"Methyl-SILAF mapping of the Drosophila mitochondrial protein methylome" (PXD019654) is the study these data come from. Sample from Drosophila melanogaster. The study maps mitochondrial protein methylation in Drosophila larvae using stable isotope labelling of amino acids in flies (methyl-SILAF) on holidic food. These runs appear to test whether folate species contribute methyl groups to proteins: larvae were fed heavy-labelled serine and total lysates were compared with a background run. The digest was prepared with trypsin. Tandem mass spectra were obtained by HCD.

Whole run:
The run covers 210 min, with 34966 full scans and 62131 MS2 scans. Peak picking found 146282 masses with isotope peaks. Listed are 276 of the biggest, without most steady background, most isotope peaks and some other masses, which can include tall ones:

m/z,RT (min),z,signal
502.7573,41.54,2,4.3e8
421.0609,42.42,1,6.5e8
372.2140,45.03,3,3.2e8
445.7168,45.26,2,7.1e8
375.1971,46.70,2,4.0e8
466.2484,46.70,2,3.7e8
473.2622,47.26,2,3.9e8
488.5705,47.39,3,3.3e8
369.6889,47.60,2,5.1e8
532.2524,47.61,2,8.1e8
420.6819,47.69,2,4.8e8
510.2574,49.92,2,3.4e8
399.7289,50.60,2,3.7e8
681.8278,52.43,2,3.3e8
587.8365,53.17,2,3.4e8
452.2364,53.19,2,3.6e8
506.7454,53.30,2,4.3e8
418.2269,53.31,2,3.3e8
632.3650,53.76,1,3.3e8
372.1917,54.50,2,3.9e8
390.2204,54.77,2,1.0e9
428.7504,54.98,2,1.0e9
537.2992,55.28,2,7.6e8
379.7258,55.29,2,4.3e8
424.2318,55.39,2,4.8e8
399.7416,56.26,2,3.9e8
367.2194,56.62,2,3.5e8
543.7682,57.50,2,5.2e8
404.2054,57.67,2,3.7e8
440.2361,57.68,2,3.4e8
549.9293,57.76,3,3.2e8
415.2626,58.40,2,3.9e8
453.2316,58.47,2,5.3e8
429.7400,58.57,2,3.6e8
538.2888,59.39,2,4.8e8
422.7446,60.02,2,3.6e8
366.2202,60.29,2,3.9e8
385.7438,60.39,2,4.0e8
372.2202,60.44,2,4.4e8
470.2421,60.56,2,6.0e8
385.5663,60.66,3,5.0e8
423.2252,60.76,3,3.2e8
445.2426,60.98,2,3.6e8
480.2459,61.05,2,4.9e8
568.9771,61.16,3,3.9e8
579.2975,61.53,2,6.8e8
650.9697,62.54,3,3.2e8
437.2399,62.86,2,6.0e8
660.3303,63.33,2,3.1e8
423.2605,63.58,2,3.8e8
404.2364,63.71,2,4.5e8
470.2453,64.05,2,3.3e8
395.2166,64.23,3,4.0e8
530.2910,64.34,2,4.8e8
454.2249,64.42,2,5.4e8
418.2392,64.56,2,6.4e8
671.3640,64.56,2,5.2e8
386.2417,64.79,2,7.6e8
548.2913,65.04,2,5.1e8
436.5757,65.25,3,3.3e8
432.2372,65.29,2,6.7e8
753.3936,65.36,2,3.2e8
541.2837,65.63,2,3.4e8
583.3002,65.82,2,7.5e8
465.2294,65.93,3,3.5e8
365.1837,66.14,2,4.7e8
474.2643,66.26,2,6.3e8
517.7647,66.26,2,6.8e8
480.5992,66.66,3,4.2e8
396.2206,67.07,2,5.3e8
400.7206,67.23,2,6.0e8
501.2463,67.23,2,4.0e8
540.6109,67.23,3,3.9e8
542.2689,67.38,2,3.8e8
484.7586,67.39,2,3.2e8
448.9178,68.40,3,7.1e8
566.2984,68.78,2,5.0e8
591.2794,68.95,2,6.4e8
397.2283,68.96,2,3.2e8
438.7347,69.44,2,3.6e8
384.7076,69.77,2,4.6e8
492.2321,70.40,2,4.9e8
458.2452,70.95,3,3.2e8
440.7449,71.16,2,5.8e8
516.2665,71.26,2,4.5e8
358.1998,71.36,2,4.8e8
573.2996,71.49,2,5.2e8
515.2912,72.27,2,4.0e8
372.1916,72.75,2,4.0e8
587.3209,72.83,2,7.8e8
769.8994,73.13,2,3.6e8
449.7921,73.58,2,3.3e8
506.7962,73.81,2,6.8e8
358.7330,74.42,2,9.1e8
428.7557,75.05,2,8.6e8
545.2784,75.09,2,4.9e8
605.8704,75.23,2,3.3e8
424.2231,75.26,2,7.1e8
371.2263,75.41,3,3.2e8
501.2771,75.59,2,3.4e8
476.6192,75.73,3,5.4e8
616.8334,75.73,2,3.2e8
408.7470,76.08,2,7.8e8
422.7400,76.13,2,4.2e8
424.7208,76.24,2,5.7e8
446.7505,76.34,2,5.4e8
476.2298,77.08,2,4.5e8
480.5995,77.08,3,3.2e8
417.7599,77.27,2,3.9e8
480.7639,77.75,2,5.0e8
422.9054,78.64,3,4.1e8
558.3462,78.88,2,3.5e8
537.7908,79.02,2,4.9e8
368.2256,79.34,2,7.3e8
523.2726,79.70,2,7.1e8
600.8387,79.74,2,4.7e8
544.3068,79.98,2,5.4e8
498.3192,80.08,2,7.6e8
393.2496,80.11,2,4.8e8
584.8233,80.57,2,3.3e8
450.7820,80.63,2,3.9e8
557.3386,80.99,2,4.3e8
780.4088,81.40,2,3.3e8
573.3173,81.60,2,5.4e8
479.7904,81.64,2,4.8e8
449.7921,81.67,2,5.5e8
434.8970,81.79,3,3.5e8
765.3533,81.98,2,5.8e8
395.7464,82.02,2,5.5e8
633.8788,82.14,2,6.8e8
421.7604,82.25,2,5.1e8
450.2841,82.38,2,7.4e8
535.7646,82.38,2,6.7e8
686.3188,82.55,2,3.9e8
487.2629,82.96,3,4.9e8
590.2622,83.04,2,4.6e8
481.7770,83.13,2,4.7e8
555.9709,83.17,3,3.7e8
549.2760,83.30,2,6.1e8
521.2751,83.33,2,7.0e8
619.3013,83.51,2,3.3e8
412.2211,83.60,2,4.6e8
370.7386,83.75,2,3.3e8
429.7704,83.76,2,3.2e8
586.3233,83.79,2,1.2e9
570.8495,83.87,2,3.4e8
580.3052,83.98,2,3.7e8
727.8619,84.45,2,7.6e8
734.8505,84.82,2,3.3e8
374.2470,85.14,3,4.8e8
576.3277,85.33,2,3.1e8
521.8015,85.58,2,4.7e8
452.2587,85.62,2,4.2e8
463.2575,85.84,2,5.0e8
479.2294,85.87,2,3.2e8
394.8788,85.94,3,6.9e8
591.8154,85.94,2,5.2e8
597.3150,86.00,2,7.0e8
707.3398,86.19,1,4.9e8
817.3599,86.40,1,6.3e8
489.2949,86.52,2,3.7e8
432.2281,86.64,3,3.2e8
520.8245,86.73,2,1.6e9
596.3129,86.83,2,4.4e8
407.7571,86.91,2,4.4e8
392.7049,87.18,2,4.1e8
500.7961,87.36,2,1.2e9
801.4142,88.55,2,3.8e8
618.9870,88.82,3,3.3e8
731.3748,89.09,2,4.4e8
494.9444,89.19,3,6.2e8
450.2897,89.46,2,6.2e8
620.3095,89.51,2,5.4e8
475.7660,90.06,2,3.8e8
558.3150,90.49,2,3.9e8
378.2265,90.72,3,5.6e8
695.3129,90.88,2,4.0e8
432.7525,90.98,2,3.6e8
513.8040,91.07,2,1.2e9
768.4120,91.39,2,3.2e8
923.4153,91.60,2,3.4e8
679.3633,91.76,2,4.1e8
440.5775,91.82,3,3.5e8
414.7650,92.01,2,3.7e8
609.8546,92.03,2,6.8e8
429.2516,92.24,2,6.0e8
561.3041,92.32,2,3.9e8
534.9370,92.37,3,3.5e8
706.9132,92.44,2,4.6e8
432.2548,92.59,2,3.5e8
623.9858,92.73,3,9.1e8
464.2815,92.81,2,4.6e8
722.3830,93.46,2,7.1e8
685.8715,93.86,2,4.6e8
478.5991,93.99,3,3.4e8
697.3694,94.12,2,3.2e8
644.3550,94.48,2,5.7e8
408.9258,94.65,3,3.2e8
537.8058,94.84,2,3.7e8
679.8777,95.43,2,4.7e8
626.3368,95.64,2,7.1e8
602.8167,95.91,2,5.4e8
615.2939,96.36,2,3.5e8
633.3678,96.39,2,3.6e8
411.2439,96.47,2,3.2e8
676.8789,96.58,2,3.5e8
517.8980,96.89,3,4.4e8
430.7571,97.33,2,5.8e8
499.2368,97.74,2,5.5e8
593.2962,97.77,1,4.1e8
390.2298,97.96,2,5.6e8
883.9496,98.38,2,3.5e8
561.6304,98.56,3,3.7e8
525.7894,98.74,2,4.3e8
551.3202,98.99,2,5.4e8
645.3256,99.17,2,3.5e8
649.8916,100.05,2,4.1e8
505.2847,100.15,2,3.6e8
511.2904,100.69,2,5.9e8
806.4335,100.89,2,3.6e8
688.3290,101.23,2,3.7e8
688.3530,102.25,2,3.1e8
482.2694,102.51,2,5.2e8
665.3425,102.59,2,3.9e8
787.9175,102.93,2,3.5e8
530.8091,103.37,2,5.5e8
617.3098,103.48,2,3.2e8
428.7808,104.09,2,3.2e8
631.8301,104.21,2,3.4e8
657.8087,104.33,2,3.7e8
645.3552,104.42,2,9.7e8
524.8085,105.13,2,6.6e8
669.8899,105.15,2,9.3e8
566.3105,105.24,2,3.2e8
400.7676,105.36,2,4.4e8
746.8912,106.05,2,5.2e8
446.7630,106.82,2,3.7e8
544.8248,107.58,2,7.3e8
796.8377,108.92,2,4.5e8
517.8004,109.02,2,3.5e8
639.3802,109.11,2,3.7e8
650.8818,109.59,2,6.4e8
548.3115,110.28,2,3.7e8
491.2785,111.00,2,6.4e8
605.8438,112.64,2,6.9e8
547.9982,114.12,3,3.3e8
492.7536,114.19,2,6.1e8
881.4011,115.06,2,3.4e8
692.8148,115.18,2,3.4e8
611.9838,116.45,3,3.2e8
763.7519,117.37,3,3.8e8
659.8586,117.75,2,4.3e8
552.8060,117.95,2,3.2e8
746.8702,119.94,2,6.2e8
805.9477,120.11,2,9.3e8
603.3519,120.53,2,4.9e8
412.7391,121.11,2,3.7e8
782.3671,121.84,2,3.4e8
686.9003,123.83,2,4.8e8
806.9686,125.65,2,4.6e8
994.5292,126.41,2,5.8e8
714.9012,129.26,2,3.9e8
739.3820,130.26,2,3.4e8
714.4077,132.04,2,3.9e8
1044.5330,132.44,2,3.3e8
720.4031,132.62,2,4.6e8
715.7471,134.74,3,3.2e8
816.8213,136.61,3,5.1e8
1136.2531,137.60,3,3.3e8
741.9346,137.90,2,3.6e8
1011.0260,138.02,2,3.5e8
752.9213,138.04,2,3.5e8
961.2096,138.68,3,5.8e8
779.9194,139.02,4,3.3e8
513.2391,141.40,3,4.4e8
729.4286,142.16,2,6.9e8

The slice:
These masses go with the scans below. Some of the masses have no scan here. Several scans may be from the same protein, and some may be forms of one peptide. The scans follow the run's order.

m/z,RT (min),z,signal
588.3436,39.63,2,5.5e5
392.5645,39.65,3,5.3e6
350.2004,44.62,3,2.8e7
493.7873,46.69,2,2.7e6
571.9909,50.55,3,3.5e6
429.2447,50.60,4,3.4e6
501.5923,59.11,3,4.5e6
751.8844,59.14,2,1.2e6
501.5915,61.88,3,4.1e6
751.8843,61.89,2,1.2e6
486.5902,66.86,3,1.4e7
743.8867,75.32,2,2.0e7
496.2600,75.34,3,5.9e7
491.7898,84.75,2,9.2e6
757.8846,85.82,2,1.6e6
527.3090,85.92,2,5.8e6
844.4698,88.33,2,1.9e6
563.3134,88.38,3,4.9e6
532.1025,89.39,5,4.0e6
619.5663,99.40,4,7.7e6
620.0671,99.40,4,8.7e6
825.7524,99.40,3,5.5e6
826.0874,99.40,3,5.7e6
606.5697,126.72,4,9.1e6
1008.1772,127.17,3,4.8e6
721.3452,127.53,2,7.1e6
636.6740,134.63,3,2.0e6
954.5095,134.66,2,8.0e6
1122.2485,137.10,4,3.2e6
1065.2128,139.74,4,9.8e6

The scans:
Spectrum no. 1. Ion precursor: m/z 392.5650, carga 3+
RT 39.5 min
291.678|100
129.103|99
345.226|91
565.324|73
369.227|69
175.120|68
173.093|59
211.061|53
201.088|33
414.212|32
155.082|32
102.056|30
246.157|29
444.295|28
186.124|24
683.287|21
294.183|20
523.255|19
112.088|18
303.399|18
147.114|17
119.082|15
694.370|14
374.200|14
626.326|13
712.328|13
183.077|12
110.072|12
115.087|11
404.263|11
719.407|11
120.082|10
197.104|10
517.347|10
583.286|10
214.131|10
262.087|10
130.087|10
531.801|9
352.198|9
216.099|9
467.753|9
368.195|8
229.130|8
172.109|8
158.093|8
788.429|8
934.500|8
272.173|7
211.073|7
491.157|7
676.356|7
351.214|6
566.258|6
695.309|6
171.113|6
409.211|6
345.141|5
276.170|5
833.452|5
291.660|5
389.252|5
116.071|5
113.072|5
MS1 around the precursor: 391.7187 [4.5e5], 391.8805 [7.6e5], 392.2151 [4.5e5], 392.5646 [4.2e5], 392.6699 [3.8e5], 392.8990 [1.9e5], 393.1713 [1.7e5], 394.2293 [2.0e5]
Peak annotations:
147.114: y1
404.263: y3
517.347: y4
719.407: y6
833.452: y7
934.500: y8
467.753: y8++
531.801: y9++
129.103: y1-H2O
130.087: y1-NH3
112.088: imm R-NH3
Likeliest peptide: IKTNSDLTRK
ID confidence: probable
Protein: NADH-ubiquinone oxidoreductase 75 kDa subunit, mitochondrial (ND-75, Q94511)

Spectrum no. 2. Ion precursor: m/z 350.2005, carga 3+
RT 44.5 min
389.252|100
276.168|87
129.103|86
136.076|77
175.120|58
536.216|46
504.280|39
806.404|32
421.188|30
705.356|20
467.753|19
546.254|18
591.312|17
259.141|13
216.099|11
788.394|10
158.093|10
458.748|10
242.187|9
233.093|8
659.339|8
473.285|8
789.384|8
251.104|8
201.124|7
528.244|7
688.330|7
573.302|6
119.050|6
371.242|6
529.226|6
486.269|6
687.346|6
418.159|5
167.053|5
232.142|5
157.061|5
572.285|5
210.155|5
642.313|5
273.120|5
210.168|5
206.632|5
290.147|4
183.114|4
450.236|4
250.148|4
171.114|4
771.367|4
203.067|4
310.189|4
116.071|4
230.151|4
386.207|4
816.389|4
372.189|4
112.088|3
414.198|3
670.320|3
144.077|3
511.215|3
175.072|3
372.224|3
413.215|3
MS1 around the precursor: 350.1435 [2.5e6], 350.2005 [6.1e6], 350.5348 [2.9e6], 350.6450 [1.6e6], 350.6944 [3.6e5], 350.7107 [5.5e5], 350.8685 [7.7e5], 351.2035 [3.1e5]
Peak annotations:
175.120: y1
276.168: y2
389.252: y3
504.280: y4
591.312: y5
705.356: y6
806.404: y7
467.753: y8++
242.187: b2
659.339: b6
158.093: y1-NH3
259.141: y2-NH3
371.242: y3-H2O
372.224: y3-NH3
486.269: y4-H2O
573.302: y5-H2O
687.346: y6-H2O
688.330: y6-NH3
788.394: y7-H2O
789.384: y7-NH3
458.748: y8-H2O++
642.313: b6-NH3
175.072: int SD-CO
203.067: int SD
216.099: int TN
230.151: int KT
418.159: int TNSD
112.088: imm R-NH3
Likeliest peptide: IKTNSDLTR picked at isotope +1
ID confidence: secure
Protein: NADH-ubiquinone oxidoreductase 75 kDa subunit, mitochondrial (ND-75, Q94511)

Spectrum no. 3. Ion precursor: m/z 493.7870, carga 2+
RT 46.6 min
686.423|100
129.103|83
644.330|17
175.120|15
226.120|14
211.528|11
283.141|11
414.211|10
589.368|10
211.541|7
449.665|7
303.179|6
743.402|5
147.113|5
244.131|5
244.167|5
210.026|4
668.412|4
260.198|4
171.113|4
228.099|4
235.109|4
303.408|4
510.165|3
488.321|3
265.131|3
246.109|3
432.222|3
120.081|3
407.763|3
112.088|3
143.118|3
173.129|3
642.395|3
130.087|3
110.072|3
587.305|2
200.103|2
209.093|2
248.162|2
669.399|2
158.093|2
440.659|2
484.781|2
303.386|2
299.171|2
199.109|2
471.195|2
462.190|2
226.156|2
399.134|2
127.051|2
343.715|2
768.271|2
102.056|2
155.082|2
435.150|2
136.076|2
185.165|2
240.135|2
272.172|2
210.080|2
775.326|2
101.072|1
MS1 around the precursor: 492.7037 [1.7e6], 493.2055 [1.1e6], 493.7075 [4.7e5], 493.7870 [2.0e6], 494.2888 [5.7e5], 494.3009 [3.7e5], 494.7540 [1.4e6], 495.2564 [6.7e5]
Peak annotations:
175.120: y1
488.321: y4
589.368: y5
686.423: y6
343.715: y6++
407.763: y7++
158.093: y1-NH3
668.412: y6-H2O
669.399: y6-NH3
283.141: b3-H2O
484.781: parent-H2O++
112.088: imm R-NH3
Likeliest peptide: GDKPTTIVR
ID confidence: secure
Protein: Fatty acid-binding protein, muscle (fabp, Q9VGM2)
Probably mixed in: SGTVGFQHR, charge 2, m/z 494.75; its peaks: b3 246.109, y4 587.305, y5 644.330, y6 743.402

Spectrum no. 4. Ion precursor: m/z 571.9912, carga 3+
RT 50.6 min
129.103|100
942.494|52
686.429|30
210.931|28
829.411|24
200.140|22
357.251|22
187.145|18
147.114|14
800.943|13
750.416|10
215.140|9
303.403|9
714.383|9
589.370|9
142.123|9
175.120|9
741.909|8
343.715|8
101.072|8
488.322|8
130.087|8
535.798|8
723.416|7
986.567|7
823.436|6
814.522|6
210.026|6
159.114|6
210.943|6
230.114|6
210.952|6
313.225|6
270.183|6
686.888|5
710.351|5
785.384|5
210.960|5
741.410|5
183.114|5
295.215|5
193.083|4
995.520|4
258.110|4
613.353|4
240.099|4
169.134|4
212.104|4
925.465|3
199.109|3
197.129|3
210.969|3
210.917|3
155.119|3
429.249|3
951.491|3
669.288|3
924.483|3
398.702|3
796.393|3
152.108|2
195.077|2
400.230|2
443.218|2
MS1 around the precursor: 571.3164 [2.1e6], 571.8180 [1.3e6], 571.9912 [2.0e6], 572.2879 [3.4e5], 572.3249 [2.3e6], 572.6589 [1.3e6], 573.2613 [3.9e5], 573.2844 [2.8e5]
Against scan 3, this peptide measures about 727.39 Da heavier. Recurring here: scan 3's y1, y4, y5, y6 and y6++.
Peak annotations:
175.120: y1
488.322: y4
589.370: y5
686.429: y6
343.715: y6++
814.522: y7
986.567: y9
750.416: y13++
800.943: y14++
215.140: b2
613.353: y11-NH3++
741.410: y13-H2O++
741.909: y13-NH3++
197.129: b2-H2O
187.145: a2
429.249: int KGDK
101.072: imm Q
Likeliest peptide: LTQEQKGDKPTTIVR
ID confidence: secure
Protein: Fatty acid-binding protein, muscle (fabp, Q9VGM2)
Probably mixed in: AKLDNNEPLK, charge 2, m/z 571.31; its peaks: y1 147.114, b2 200.140, b3 313.225, y3 357.251, y6 714.383, b7 785.384, y7 829.411, y8 942.494, b9 995.520

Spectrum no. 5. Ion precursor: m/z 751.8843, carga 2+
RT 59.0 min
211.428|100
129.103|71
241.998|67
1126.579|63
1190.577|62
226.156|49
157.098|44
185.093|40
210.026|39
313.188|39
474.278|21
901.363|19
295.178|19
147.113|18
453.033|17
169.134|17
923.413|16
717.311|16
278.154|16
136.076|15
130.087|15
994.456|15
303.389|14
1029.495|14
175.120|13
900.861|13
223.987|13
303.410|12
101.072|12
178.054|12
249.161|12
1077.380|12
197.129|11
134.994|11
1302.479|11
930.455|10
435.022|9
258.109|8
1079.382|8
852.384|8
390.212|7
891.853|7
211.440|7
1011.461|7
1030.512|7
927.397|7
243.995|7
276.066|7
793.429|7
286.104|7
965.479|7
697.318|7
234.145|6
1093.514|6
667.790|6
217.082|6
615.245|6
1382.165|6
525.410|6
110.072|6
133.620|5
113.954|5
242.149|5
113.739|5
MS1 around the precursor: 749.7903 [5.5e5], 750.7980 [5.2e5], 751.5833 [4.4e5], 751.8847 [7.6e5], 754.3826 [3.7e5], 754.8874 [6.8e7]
Peak annotations:
147.113: y1
278.154: y2
474.278: y4
852.384: y7
923.413: y8
994.456: y9
1190.577: y11
185.093: b2
313.188: b3
1029.495: b10
129.103: y1-H2O
130.087: y1-NH3
930.455: y9-CH4SO
1126.579: y11-CH4SO
295.178: b3-H2O
157.098: a2
242.149: int VAA
Likeliest peptide: SPKPVAAC(+57.02)AM(+15.99)PVMK
ID confidence: secure
Protein: NADH-ubiquinone oxidoreductase 75 kDa subunit, mitochondrial (ND-75, Q94511)

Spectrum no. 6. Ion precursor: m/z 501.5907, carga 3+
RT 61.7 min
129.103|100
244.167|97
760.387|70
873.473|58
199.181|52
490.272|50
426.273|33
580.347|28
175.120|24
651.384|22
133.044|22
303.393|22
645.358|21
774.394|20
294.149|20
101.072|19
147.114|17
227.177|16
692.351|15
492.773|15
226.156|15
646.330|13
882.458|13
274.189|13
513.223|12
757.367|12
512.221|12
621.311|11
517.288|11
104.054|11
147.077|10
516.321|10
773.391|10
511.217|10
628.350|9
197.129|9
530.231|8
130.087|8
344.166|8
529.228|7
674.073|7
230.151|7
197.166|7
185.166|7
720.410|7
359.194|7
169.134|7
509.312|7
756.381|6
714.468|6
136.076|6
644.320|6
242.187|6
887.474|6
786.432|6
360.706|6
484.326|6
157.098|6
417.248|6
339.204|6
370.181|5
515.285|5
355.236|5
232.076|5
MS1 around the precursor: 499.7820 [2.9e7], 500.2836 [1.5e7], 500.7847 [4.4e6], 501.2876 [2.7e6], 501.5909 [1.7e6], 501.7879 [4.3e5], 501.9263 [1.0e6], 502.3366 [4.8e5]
Peak annotations:
147.114: y1
294.149: y2
490.272: y4
621.311: y5
692.351: y6
157.098: b3++
509.312: b5
580.347: b6
651.384: b7
882.458: b9
129.103: y1-H2O
130.087: y1-NH3
230.151: y2-CH4SO
426.273: y4-CH4SO
628.350: y6-CH4SO
104.054: imm M
133.044: imm C(cam)
Likeliest peptide: SPKPVAAC(+57.02)AMPVM(+15.99)K
ID confidence: secure
Protein: NADH-ubiquinone oxidoreductase 75 kDa subunit, mitochondrial (ND-75, Q94511)
Probably mixed in: KLDEVIER, charge 2, m/z 501.29; its peaks: y1 175.120, b2 242.187, y3 417.248, y5 645.358, y6 760.387, y7 873.473

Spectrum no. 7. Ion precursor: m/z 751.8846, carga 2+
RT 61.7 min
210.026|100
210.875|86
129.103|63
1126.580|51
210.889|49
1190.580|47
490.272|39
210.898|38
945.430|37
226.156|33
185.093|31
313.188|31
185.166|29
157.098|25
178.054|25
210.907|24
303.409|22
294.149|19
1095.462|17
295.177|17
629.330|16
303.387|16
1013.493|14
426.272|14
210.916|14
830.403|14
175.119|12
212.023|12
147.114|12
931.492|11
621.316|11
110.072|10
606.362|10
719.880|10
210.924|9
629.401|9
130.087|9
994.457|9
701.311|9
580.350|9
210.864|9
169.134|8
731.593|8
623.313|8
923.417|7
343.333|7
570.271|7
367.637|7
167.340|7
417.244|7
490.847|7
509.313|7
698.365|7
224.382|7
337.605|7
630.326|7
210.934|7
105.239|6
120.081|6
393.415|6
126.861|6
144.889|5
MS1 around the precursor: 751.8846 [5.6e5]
The same precursor as scan 5, but 3 min later. A modification may sit on another residue here, which would move the fragments between the two sites. Shared peaks include scan 5's b2, b3, y1, y8, y9 and y11.
Peak annotations:
147.114: y1
294.149: y2
490.272: y4
621.316: y5
923.417: y8
994.457: y9
1190.580: y11
185.093: b2
313.188: b3
509.313: b5
580.350: b6
1013.493: b10
129.103: y1-H2O
130.087: y1-NH3
426.272: y4-CH4SO
1126.580: y11-CH4SO
295.177: b3-H2O
157.098: a2
719.880: parent-CH4SO++
570.271: int PVAAC(+57.02)A
Likeliest peptide: SPKPVAAC(+57.02)AMPVM(+15.99)K
ID confidence: secure
Protein: NADH-ubiquinone oxidoreductase 75 kDa subunit, mitochondrial (ND-75, Q94511)

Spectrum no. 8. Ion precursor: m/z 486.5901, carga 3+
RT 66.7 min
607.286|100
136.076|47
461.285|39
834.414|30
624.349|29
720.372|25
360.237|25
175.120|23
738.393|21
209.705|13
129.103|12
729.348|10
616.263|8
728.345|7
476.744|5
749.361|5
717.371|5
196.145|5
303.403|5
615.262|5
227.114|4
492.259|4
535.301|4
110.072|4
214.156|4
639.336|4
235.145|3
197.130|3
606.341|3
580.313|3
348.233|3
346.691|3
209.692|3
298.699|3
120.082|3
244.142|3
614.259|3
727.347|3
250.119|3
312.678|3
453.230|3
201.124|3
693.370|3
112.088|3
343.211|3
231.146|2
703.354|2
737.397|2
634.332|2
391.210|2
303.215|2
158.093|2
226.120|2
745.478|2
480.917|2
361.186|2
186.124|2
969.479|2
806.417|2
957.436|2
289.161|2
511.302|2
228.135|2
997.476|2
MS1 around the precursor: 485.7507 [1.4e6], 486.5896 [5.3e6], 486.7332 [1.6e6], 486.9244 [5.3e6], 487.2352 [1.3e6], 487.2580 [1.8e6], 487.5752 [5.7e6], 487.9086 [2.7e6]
Peak annotations:
175.120: y1
303.215: y2
360.237: y3
461.285: y4
231.146: y4++
624.349: y5
312.678: y5++
738.393: y6
244.142: b2
391.210: b3
492.259: b4
607.286: b5
720.372: b6
834.414: b7
997.476: b8
158.093: y1-NH3
343.211: y3-NH3
606.341: y5-H2O
361.186: y6-NH3++
227.114: b2-NH3
806.417: a7
969.479: a8
480.917: parent-NH3+++
186.124: int GK
228.135: int IN
112.088: imm R-NH3
120.082: imm F
136.076: imm Y
Likeliest peptide: SRFTDINYTGKR
ID confidence: secure
Protein: NADH-ubiquinone oxidoreductase 75 kDa subunit, mitochondrial (ND-75, Q94511)

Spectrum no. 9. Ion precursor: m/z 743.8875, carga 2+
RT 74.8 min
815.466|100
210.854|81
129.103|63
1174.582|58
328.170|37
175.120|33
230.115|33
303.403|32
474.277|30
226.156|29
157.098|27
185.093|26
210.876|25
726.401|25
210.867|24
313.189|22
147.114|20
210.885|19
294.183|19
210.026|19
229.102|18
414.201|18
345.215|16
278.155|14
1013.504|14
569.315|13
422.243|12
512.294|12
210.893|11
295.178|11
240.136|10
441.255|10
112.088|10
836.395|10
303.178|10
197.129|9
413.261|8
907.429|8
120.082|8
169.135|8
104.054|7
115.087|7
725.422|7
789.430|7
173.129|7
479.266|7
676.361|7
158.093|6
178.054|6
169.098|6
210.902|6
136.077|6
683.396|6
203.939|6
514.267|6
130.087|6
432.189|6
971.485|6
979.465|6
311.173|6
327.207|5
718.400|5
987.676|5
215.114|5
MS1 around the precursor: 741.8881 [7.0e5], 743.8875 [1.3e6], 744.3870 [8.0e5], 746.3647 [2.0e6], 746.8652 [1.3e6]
Against scan 6, the neutral mass is about 15.99 Da lighter. Recurring here: that scan's y1. Shifted by that mass: scan 6's y2 to 278.155, y4 to 474.277, y6 to 676.361.
Peak annotations:
147.114: y1
278.155: y2
474.277: y4
676.361: y6
836.395: y7
907.429: y8
1174.582: y11
185.093: b2
313.189: b3
1013.504: b10
129.103: y1-H2O
130.087: y1-NH3
295.178: b3-H2O
157.098: a2
328.170: int MPV
104.054: imm M
Likeliest peptide: SPKPVAAC(+57.02)AMPVMK
ID confidence: secure
Protein: NADH-ubiquinone oxidoreductase 75 kDa subunit, mitochondrial (ND-75, Q94511)

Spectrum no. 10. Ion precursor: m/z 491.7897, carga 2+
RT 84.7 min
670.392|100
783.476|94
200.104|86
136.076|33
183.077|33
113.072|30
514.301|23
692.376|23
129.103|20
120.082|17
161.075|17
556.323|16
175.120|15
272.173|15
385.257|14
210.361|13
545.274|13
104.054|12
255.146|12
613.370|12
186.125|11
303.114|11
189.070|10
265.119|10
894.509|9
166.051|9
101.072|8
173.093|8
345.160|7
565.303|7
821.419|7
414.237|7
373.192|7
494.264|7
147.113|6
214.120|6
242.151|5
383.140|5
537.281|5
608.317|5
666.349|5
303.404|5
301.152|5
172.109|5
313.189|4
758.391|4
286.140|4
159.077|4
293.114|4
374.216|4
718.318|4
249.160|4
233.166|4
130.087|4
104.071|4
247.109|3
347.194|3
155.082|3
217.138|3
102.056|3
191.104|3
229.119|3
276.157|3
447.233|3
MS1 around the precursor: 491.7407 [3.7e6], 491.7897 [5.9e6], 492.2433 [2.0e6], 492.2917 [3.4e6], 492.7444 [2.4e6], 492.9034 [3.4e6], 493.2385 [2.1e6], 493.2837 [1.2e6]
Peak annotations:
175.120: y1
272.173: y2
385.257: y3
514.301: y4
613.370: y5
670.392: y6
783.476: y7
200.104: b2
313.189: b3
255.146: y2-NH3
894.509: y8-NH3
183.077: b2-NH3
172.109: a2
229.119: int VE
242.151: int QI
286.140: int GVE
101.072: imm Q
102.056: imm E
Likeliest peptide: AQIGVEIPR
ID confidence: secure
Protein: NADH-ubiquinone oxidoreductase 75 kDa subunit, mitochondrial (ND-75, Q94511)

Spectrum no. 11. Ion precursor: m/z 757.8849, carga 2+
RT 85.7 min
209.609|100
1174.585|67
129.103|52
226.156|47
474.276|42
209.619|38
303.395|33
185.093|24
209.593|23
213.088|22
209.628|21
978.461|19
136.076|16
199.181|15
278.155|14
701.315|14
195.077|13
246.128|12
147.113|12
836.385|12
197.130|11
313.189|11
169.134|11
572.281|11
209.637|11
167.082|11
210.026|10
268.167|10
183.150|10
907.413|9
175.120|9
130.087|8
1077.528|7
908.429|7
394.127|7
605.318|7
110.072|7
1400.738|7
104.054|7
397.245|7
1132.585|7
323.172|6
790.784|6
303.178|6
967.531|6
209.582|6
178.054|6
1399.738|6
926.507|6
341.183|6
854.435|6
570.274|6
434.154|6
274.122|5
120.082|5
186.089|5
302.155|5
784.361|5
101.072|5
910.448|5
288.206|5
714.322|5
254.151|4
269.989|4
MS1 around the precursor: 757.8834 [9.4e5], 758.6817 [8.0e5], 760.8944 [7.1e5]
Relative to scan 9, this peptide measures about 27.99 Da heavier. Recurring here: that scan's y1, y2, y4, y7 and y11. Moved by the same mass: that scan's b2 to 213.088, b3 to 341.183.
Peak annotations:
147.113: y1
278.155: y2
474.276: y4
605.318: y5
836.385: y7
978.461: y9
1077.528: y10
1174.585: y11
1399.738: y13
213.088: b2
341.183: b3
910.448: b9
129.103: y1-H2O
130.087: y1-NH3
195.077: b2-H2O
323.172: b3-H2O
185.093: a2
313.189: a3
268.167: int PVA
434.154: int AC(+57.02)AM
570.274: int PVAAC(+57.02)A
104.054: imm M
1400.738: y13 M+1
Likeliest peptide: (+27.99)-SPKPVAAC(+57.02)AMPVMK
ID confidence: favoured
Alternatives: S(+27.99)PKPVAAC(+57.02)AMPVMK [outside chance]
Protein: NADH-ubiquinone oxidoreductase 75 kDa subunit, mitochondrial (ND-75, Q94511)

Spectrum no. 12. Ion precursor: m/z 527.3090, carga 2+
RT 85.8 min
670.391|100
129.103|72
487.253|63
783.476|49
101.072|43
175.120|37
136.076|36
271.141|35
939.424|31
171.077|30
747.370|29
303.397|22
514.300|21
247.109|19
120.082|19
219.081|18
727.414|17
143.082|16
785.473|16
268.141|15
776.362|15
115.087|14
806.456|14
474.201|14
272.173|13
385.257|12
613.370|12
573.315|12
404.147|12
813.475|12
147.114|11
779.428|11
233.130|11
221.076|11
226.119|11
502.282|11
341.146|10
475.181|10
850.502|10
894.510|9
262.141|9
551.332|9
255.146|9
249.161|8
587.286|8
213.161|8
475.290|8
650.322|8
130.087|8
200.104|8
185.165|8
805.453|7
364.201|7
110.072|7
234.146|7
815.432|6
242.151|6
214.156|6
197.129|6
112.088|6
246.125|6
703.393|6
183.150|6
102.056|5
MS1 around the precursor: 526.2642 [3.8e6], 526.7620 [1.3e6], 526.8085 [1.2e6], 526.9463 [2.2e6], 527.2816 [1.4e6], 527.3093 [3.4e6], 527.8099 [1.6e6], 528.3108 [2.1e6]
Compared with scan 10, this peptide measures about 71.04 Da heavier. Recurring here: that scan's y1, y2, y3, y4, y5, y6 and y7. Shifted by that mass: scan 10's b2 to 271.141 (b3 here).
Peak annotations:
175.120: y1
272.173: y2
385.257: y3
514.300: y4
613.370: y5
670.391: y6
783.476: y7
143.082: b2
271.141: b3
255.146: y2-NH3
894.510: y8-NH3
115.087: a2
101.072: imm Q
102.056: imm E
112.088: imm R-NH3
Likeliest peptide: AAQIGVEIPR
ID confidence: secure
Protein: NADH-ubiquinone oxidoreductase 75 kDa subunit, mitochondrial (ND-75, Q94511)

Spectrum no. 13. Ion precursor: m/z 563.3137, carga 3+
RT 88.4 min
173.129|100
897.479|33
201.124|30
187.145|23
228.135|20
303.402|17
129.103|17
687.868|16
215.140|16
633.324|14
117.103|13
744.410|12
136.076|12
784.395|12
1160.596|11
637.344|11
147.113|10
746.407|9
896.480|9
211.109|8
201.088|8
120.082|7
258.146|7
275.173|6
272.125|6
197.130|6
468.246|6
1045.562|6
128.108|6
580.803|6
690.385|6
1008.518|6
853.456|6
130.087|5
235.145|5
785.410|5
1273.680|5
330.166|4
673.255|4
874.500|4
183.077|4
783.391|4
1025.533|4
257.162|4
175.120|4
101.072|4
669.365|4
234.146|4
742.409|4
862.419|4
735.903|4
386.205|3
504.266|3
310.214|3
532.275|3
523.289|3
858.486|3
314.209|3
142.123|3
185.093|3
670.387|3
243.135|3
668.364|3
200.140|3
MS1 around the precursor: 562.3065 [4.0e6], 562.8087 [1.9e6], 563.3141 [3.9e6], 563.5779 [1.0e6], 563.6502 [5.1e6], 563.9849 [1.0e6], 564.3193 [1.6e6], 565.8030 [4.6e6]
Peak annotations:
147.113: y1
275.173: y2
532.275: y4
633.324: y5
746.407: y6
874.500: y7
1045.562: y9
523.289: y9++
1160.596: y10
580.803: y10++
1273.680: y11
637.344: y11++
687.868: y12++
744.410: y13++
201.124: b2
314.209: b3
129.103: y1-H2O
130.087: y1-NH3
257.162: y2-H2O
258.146: y2-NH3
386.205: y3-H2O
735.903: y13-NH3++
173.129: a2
187.145: int IT-CO
197.130: int IT-H2O
215.140: int IT
330.166: int TLD
101.072: imm Q
Likeliest peptide: SIITLDGNKLTQEQK
ID confidence: secure
Protein: Fatty acid-binding protein, muscle (fabp, Q9VGM2)

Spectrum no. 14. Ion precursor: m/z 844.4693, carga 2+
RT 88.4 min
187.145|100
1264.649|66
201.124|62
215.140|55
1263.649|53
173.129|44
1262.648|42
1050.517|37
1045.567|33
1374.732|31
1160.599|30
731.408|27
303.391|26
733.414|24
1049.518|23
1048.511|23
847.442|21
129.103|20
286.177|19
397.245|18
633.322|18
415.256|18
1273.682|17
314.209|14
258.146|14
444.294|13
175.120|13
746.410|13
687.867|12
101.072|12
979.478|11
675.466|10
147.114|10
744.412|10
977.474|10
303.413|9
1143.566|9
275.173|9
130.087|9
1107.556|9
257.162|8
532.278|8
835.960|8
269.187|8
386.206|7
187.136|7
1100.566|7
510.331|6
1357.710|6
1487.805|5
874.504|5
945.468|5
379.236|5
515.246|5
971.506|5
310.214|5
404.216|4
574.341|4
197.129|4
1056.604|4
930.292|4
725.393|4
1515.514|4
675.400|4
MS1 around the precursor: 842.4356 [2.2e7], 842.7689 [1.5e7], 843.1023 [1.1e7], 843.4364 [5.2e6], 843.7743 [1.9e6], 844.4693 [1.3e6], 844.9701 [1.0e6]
The same neutral mass as scan 13, in a different charge state and at about the same time. Shared peaks include that scan's y5, y6, y7, y9, y10, y11, y12++ and y13++.
Peak annotations:
147.114: y1
275.173: y2
404.216: y3
532.278: y4
633.322: y5
746.410: y6
874.504: y7
1045.567: y9
1160.599: y10
1273.682: y11
1374.732: y12
687.867: y12++
1487.805: y13
744.412: y13++
201.124: b2
314.209: b3
415.256: b4
129.103: y1-H2O
130.087: y1-NH3
257.162: y2-H2O
258.146: y2-NH3
386.206: y3-H2O
515.246: y4-NH3
1143.566: y10-NH3
1357.710: y12-NH3
397.245: b4-H2O
510.331: b5-H2O
173.129: a2
835.960: parent-NH3++
101.072: imm Q
Likeliest peptide: SIITLDGNKLTQEQK
ID confidence: secure
Protein: Fatty acid-binding protein, muscle (fabp, Q9VGM2)

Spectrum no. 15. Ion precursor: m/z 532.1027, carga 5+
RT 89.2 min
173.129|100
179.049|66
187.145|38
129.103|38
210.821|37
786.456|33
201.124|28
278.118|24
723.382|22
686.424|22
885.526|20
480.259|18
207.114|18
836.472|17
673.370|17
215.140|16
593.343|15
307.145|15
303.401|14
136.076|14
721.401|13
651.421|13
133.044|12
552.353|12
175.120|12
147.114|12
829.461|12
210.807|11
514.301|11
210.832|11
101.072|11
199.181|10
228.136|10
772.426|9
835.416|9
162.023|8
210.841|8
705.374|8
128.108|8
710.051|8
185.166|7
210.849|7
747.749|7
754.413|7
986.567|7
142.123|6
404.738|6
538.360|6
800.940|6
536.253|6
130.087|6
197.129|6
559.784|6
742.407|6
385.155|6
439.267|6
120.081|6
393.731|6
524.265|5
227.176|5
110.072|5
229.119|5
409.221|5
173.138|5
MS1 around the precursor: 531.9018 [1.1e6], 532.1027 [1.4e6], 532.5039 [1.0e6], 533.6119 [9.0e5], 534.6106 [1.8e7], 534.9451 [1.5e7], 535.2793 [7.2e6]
Peak annotations:
175.120: y1
686.424: y6
986.567: y9
800.940: y14++
710.051: y19+++
747.749: y20+++
201.124: b2
173.129: a2
101.072: imm Q
Likeliest peptide: SIITLDGNKLTQEQKGDKPTTIVR picked at isotope +1
ID confidence: probable
Protein: Fatty acid-binding protein, muscle (fabp, Q9VGM2)

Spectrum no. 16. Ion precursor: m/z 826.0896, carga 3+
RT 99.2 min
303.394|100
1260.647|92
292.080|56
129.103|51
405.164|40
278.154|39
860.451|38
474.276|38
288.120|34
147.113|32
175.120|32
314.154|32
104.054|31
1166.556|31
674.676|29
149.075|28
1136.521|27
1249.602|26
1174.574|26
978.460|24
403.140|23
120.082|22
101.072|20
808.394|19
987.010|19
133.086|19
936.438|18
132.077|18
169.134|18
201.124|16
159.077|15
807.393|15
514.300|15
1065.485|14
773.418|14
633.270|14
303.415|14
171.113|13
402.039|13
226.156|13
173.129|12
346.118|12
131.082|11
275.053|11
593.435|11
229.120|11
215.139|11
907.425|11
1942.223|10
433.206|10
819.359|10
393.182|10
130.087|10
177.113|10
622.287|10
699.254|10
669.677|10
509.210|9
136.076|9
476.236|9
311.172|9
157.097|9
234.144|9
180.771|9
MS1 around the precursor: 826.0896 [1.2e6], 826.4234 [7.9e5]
Peak annotations:
147.113: y1
278.154: y2
474.276: y4
907.425: y8
978.460: y9
1174.574: y11
292.080: b2
405.164: b3
633.270: b5
129.103: y1-H2O
130.087: y1-NH3
819.359: y7-NH3
104.054: imm M
Likeliest peptide: MC(+57.02)LVEVEKSPKPVAAC(+57.02)AMPVMK picked at isotope +1
ID confidence: probable
Protein: NADH-ubiquinone oxidoreductase 75 kDa subunit, mitochondrial (ND-75, Q94511)

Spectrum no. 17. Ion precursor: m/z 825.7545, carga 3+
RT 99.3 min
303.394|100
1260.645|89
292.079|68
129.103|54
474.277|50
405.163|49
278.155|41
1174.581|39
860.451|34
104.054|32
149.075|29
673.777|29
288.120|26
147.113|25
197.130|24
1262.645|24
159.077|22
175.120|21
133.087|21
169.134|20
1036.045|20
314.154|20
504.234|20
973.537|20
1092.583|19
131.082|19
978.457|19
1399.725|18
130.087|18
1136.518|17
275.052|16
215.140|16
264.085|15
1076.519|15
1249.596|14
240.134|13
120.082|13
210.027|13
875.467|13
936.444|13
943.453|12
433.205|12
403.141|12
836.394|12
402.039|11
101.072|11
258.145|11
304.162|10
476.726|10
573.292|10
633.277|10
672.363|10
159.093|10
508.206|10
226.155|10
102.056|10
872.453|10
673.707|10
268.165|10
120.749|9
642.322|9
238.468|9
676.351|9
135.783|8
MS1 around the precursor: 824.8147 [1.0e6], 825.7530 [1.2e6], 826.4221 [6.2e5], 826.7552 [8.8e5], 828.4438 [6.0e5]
Against scan 9, the neutral mass is about 988.48 Da heavier. Recurring here: scan 9's y1, y2, y4, y6, y7 and y11.
Peak annotations:
147.113: y1
278.155: y2
474.277: y4
676.351: y6
836.394: y7
978.457: y9
1174.581: y11
1399.725: y13
872.453: y16++
1036.045: y19++
1092.583: y20++
292.079: b2
405.163: b3
504.234: b4
633.277: b5
1076.519: b9
129.103: y1-H2O
130.087: y1-NH3
642.322: b11-H2O++
264.085: a2
268.165: int PVA
102.056: imm E
104.054: imm M
Likeliest peptide: MC(+57.02)LVEVEKSPKPVAAC(+57.02)AMPVMK
ID confidence: secure
Protein: NADH-ubiquinone oxidoreductase 75 kDa subunit, mitochondrial (ND-75, Q94511)

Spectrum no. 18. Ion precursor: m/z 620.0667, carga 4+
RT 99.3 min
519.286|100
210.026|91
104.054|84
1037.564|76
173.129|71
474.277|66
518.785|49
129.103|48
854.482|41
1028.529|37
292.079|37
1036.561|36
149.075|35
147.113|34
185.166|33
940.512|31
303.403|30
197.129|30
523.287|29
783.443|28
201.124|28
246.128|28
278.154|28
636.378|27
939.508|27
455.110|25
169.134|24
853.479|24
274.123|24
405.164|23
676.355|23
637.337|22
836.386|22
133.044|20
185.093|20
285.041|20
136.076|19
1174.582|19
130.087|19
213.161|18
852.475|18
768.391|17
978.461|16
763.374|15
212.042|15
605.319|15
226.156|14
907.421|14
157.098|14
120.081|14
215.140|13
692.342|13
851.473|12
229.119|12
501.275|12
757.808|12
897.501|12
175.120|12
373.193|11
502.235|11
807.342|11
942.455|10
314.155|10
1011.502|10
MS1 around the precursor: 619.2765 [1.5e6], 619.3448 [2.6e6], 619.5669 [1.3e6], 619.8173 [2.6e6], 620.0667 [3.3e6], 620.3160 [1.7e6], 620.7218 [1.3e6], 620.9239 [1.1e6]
Peak annotations:
147.113: y1
278.154: y2
474.277: y4
605.319: y5
676.355: y6
836.386: y7
907.421: y8
978.461: y9
1174.582: y11
292.079: b2
405.164: b3
129.103: y1-H2O
130.087: y1-NH3
373.193: int C(+57.02)LV
502.235: int C(+57.02)LVE
104.054: imm M
133.044: imm C(cam)
Likeliest peptide: MC(+57.02)LVEVEKSPKPVAAC(+57.02)AMPVMK picked at isotope +2
ID confidence: secure
Protein: NADH-ubiquinone oxidoreductase 75 kDa subunit, mitochondrial (ND-75, Q94511)

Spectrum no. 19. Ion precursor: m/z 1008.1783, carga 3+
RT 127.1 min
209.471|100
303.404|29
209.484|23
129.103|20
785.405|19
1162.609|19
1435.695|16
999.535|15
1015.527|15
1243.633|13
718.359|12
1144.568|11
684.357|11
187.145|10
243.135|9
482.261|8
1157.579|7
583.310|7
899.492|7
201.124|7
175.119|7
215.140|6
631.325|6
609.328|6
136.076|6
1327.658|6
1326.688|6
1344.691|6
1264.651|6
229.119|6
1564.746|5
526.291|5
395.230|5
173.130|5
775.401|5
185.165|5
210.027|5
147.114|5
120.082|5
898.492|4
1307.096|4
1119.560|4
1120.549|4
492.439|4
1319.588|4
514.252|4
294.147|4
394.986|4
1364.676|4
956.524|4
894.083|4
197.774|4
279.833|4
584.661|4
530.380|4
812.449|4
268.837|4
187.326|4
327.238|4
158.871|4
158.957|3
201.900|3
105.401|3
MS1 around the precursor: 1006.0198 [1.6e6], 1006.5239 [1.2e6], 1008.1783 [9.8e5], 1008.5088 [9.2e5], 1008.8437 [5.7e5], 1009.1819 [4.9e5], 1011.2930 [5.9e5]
Peak annotations:
147.114: y1
395.230: y3
482.261: y4
583.310: y5
684.357: y6
785.405: y7
898.492: y8
999.535: y9
1162.609: y10
1435.695: y13
1564.746: y14
631.325: b6
718.359: b7
1015.527: b10
1144.568: b11
1243.633: b12
1344.691: b13
1364.676: b26++
129.103: y1-H2O
1326.688: b13-H2O
1327.658: b13-NH3
526.291: int PTVEV
120.082: imm F
136.076: imm Y
899.492: y8 M+1
Likeliest peptide: KMGNSLSPTVEVTLEGDTYTLTTTSTFK picked at isotope +1
ID confidence: secure
Protein: Fatty acid-binding protein, muscle (fabp, Q9VGM2)

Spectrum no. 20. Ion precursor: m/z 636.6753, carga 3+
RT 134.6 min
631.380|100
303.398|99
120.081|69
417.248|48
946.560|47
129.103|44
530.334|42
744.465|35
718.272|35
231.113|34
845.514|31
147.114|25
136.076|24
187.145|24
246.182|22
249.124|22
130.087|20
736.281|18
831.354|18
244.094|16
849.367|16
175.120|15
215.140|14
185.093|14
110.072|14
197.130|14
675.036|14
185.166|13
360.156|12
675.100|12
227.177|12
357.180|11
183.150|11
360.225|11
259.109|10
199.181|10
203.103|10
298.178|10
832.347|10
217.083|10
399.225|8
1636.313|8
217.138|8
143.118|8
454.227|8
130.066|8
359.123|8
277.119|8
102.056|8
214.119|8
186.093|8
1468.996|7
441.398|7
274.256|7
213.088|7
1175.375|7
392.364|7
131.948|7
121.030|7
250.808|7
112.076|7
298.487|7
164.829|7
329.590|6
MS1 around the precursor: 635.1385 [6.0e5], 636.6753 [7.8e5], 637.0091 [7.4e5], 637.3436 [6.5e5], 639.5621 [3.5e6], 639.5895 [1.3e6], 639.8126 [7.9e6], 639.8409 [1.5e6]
Peak annotations:
147.114: y1
246.182: y2
360.225: y3
417.248: y4
530.334: y5
631.380: y6
744.465: y7
845.514: y8
946.560: y9
277.119: b2
736.281: b6
849.367: b7
129.103: y1-H2O
130.087: y1-NH3
259.109: b2-H2O
360.156: b3-H2O
718.272: b6-H2O
831.354: b7-H2O
102.056: a1
249.124: a2
185.093: int TT-H2O
187.145: int IT-CO
197.130: int IT-H2O
199.181: int LI-CO
203.103: int TT
214.119: int NV
215.140: int IT
217.083: int TD
227.177: int LI
244.094: int NE
357.180: int NEL
359.123: int DNE
120.081: imm F
Likeliest peptide: EFTDNELITTLTIGNVK
ID confidence: secure
Protein: Fatty acid-binding protein, muscle (fabp, Q9VGM2)

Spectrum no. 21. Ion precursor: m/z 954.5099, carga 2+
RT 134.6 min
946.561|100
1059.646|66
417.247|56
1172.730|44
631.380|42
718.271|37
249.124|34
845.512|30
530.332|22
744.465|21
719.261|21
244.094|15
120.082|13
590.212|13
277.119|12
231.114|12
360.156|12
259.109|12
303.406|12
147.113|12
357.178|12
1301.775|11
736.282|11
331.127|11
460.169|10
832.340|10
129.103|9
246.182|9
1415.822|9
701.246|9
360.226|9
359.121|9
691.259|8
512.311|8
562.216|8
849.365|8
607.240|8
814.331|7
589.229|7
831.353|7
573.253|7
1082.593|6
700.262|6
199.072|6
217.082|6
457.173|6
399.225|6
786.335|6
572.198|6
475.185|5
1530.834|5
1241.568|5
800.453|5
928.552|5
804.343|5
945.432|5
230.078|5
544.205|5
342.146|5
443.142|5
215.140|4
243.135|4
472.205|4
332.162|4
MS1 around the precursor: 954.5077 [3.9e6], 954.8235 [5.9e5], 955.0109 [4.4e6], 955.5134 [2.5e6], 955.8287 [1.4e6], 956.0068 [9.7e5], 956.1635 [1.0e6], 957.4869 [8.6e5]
The same neutral mass as scan 20, at another charge and at about the same time. Shared peaks include that scan's y2, y3, y4, y5, y6, y7, y8 and y9.
Peak annotations:
147.113: y1
246.182: y2
360.226: y3
417.247: y4
530.332: y5
631.380: y6
744.465: y7
845.512: y8
946.561: y9
1059.646: y10
1172.730: y11
1301.775: y12
1415.822: y13
1530.834: y14
277.119: b2
607.240: b5
736.282: b6
849.365: b7
129.103: y1-H2O
928.552: y9-H2O
259.109: b2-H2O
360.156: b3-H2O
475.185: b4-H2O
589.229: b5-H2O
590.212: b5-NH3
718.271: b6-H2O
719.261: b6-NH3
831.353: b7-H2O
832.340: b7-NH3
945.432: b8-NH3
249.124: a2
199.072: int TD-H2O
215.140: int IT
217.082: int TD
230.078: int DN
243.135: int EL
244.094: int NE
331.127: int TDN
357.178: int NEL
359.121: int DNE
460.169: int TDNE
472.205: int DNEL
120.082: imm F
Likeliest peptide: EFTDNELITTLTIGNVK
ID confidence: secure
Protein: Fatty acid-binding protein, muscle (fabp, Q9VGM2)

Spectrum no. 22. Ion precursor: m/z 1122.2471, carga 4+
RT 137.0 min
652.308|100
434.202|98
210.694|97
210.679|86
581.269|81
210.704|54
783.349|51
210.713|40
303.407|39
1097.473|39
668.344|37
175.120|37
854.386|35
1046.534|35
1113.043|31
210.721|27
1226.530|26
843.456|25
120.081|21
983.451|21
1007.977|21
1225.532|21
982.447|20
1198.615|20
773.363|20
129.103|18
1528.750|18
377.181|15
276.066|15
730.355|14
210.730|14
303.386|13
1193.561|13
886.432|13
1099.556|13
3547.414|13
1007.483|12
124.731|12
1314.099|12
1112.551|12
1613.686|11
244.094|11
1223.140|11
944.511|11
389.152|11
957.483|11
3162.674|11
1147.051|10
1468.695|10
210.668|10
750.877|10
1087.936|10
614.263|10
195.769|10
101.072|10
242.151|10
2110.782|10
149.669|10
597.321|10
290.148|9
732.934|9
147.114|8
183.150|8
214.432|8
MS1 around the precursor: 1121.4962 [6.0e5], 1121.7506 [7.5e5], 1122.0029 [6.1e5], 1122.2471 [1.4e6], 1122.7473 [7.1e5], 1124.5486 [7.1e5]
Peak annotations:
175.120: y1
290.148: y2
377.181: y3
434.202: y4
581.269: y5
652.308: y6
783.349: y7
854.386: y8
982.447: y9
1097.473: y10
1225.532: y11
1613.686: y14
773.363: b7
1528.750: b13
1007.483: b17++
1112.551: b19++
1314.099: b22++
242.151: int LQ
244.094: int DQ
276.066: int DC(+57.02)
389.152: int LDC(+57.02)
614.263: int PIC(+57.02)DQ
101.072: imm Q
120.081: imm F
983.451: y9 M+1
1007.977: b17++ M+1
1226.530: y11 M+1
Likeliest peptide: AREGVMEFLLMNHPLDC(+57.02)PIC(+57.02)DQGGEC(+57.02)DLQDQAMAFGSDR picked at isotope +3
ID confidence: probable
Protein: NADH-ubiquinone oxidoreductase 75 kDa subunit, mitochondrial (ND-75, Q94511)

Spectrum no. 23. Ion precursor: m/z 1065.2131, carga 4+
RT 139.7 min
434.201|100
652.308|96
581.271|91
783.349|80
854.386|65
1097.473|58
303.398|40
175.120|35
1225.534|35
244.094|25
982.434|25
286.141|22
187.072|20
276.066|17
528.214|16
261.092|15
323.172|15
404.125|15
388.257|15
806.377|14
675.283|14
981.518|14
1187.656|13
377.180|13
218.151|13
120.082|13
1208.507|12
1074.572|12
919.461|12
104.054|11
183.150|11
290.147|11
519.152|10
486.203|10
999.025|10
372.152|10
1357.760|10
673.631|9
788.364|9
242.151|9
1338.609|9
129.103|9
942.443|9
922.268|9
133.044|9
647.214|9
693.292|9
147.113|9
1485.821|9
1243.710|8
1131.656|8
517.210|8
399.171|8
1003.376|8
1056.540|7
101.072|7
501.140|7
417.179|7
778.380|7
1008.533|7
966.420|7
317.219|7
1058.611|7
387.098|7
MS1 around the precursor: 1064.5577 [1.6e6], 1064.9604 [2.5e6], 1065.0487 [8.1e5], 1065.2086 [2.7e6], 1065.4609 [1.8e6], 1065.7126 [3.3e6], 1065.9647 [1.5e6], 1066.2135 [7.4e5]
Peak annotations:
175.120: y1
290.147: y2
377.180: y3
434.201: y4
581.271: y5
652.308: y6
783.349: y7
854.386: y8
1097.473: y10
1225.534: y11
1338.609: y12
187.072: b2
286.141: b3
417.179: b4
693.292: b6
806.377: b7
919.461: b8
1208.507: y11-NH3
399.171: b4-H2O
528.214: b5-H2O
675.283: b6-H2O
788.364: b7-H2O
778.380: a7
242.151: int LQ
244.094: int DQ
261.092: int ME
276.066: int DC(+57.02)
372.152: int QDQ
404.125: int C(+57.02)DQ
486.203: int PLDC(+57.02)
517.210: int IC(+57.02)DQ
101.072: imm Q
104.054: imm M
120.082: imm F
133.044: imm C(cam)
Likeliest peptide: EGVMEFLLMNHPLDC(+57.02)PIC(+57.02)DQGGEC(+57.02)DLQDQAMAFGSDR picked at isotope +2
ID confidence: probable
Protein: NADH-ubiquinone oxidoreductase 75 kDa subunit, mitochondrial (ND-75, Q94511)

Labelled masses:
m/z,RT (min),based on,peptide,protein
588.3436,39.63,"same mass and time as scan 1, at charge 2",IKTNSDLTRK,ND-75
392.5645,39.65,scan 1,IKTNSDLTRK,ND-75
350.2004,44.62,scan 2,IKTNSDLTR picked at isotope +1,ND-75
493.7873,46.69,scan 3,GDKPTTIVR,fabp
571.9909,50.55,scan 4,LTQEQKGDKPTTIVR,fabp
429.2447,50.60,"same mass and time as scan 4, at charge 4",LTQEQKGDKPTTIVR,fabp
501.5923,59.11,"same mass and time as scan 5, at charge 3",SPKPVAAC(+57.02)AM(+15.99)PVMK,ND-75
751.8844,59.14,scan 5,SPKPVAAC(+57.02)AM(+15.99)PVMK,ND-75
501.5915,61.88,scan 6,SPKPVAAC(+57.02)AMPVM(+15.99)K,ND-75
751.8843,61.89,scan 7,SPKPVAAC(+57.02)AMPVM(+15.99)K,ND-75
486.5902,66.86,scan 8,SRFTDINYTGKR,ND-75
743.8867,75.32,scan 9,SPKPVAAC(+57.02)AMPVMK,ND-75
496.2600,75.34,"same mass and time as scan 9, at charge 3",SPKPVAAC(+57.02)AMPVMK,ND-75
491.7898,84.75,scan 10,AQIGVEIPR,ND-75
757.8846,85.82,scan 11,(+27.99)-SPKPVAAC(+57.02)AMPVMK (site uncertain),ND-75
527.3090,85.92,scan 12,AAQIGVEIPR,ND-75
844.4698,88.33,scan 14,SIITLDGNKLTQEQK,fabp
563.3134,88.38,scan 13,SIITLDGNKLTQEQK,fabp
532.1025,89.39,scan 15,SIITLDGNKLTQEQKGDKPTTIVR picked at isotope +1,fabp
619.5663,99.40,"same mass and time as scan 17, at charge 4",MC(+57.02)LVEVEKSPKPVAAC(+57.02)AMPVMK,ND-75
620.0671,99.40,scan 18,MC(+57.02)LVEVEKSPKPVAAC(+57.02)AMPVMK picked at isotope +2,ND-75
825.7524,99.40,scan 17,MC(+57.02)LVEVEKSPKPVAAC(+57.02)AMPVMK,ND-75
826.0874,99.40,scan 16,MC(+57.02)LVEVEKSPKPVAAC(+57.02)AMPVMK picked at isotope +1,ND-75
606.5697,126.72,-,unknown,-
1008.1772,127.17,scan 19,KMGNSLSPTVEVTLEGDTYTLTTTSTFK picked at isotope +1,fabp
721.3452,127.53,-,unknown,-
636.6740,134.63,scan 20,EFTDNELITTLTIGNVK,fabp
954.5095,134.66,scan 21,EFTDNELITTLTIGNVK,fabp
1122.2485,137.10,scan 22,AREGVMEFLLMNHPLDC(+57.02)PIC(+57.02)DQGGEC(+57.02)DLQDQAMAFGSDR picked at isotope +3,ND-75
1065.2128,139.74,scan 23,EGVMEFLLMNHPLDC(+57.02)PIC(+57.02)DQGGEC(+57.02)DLQDQAMAFGSDR picked at isotope +2,ND-75

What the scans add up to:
- Scans 1, 2, 5, 6, 7, 8, 9, 10, 11, 12, 16, 17, 18, 22 and 23: 9 peptides of NADH-ubiquinone oxidoreductase 75 kDa subunit, mitochondrial (ND-75, Q94511). These scans cover residues 63-72, 87-108 and 112-172 of its 731 residues.
- Scans 3, 4, 13, 14, 15, 19, 20 and 21: 6 peptides of Fatty acid-binding protein, muscle (fabp, Q9VGM2). These scans cover residues 31-58 and 82-122 of its 130 residues.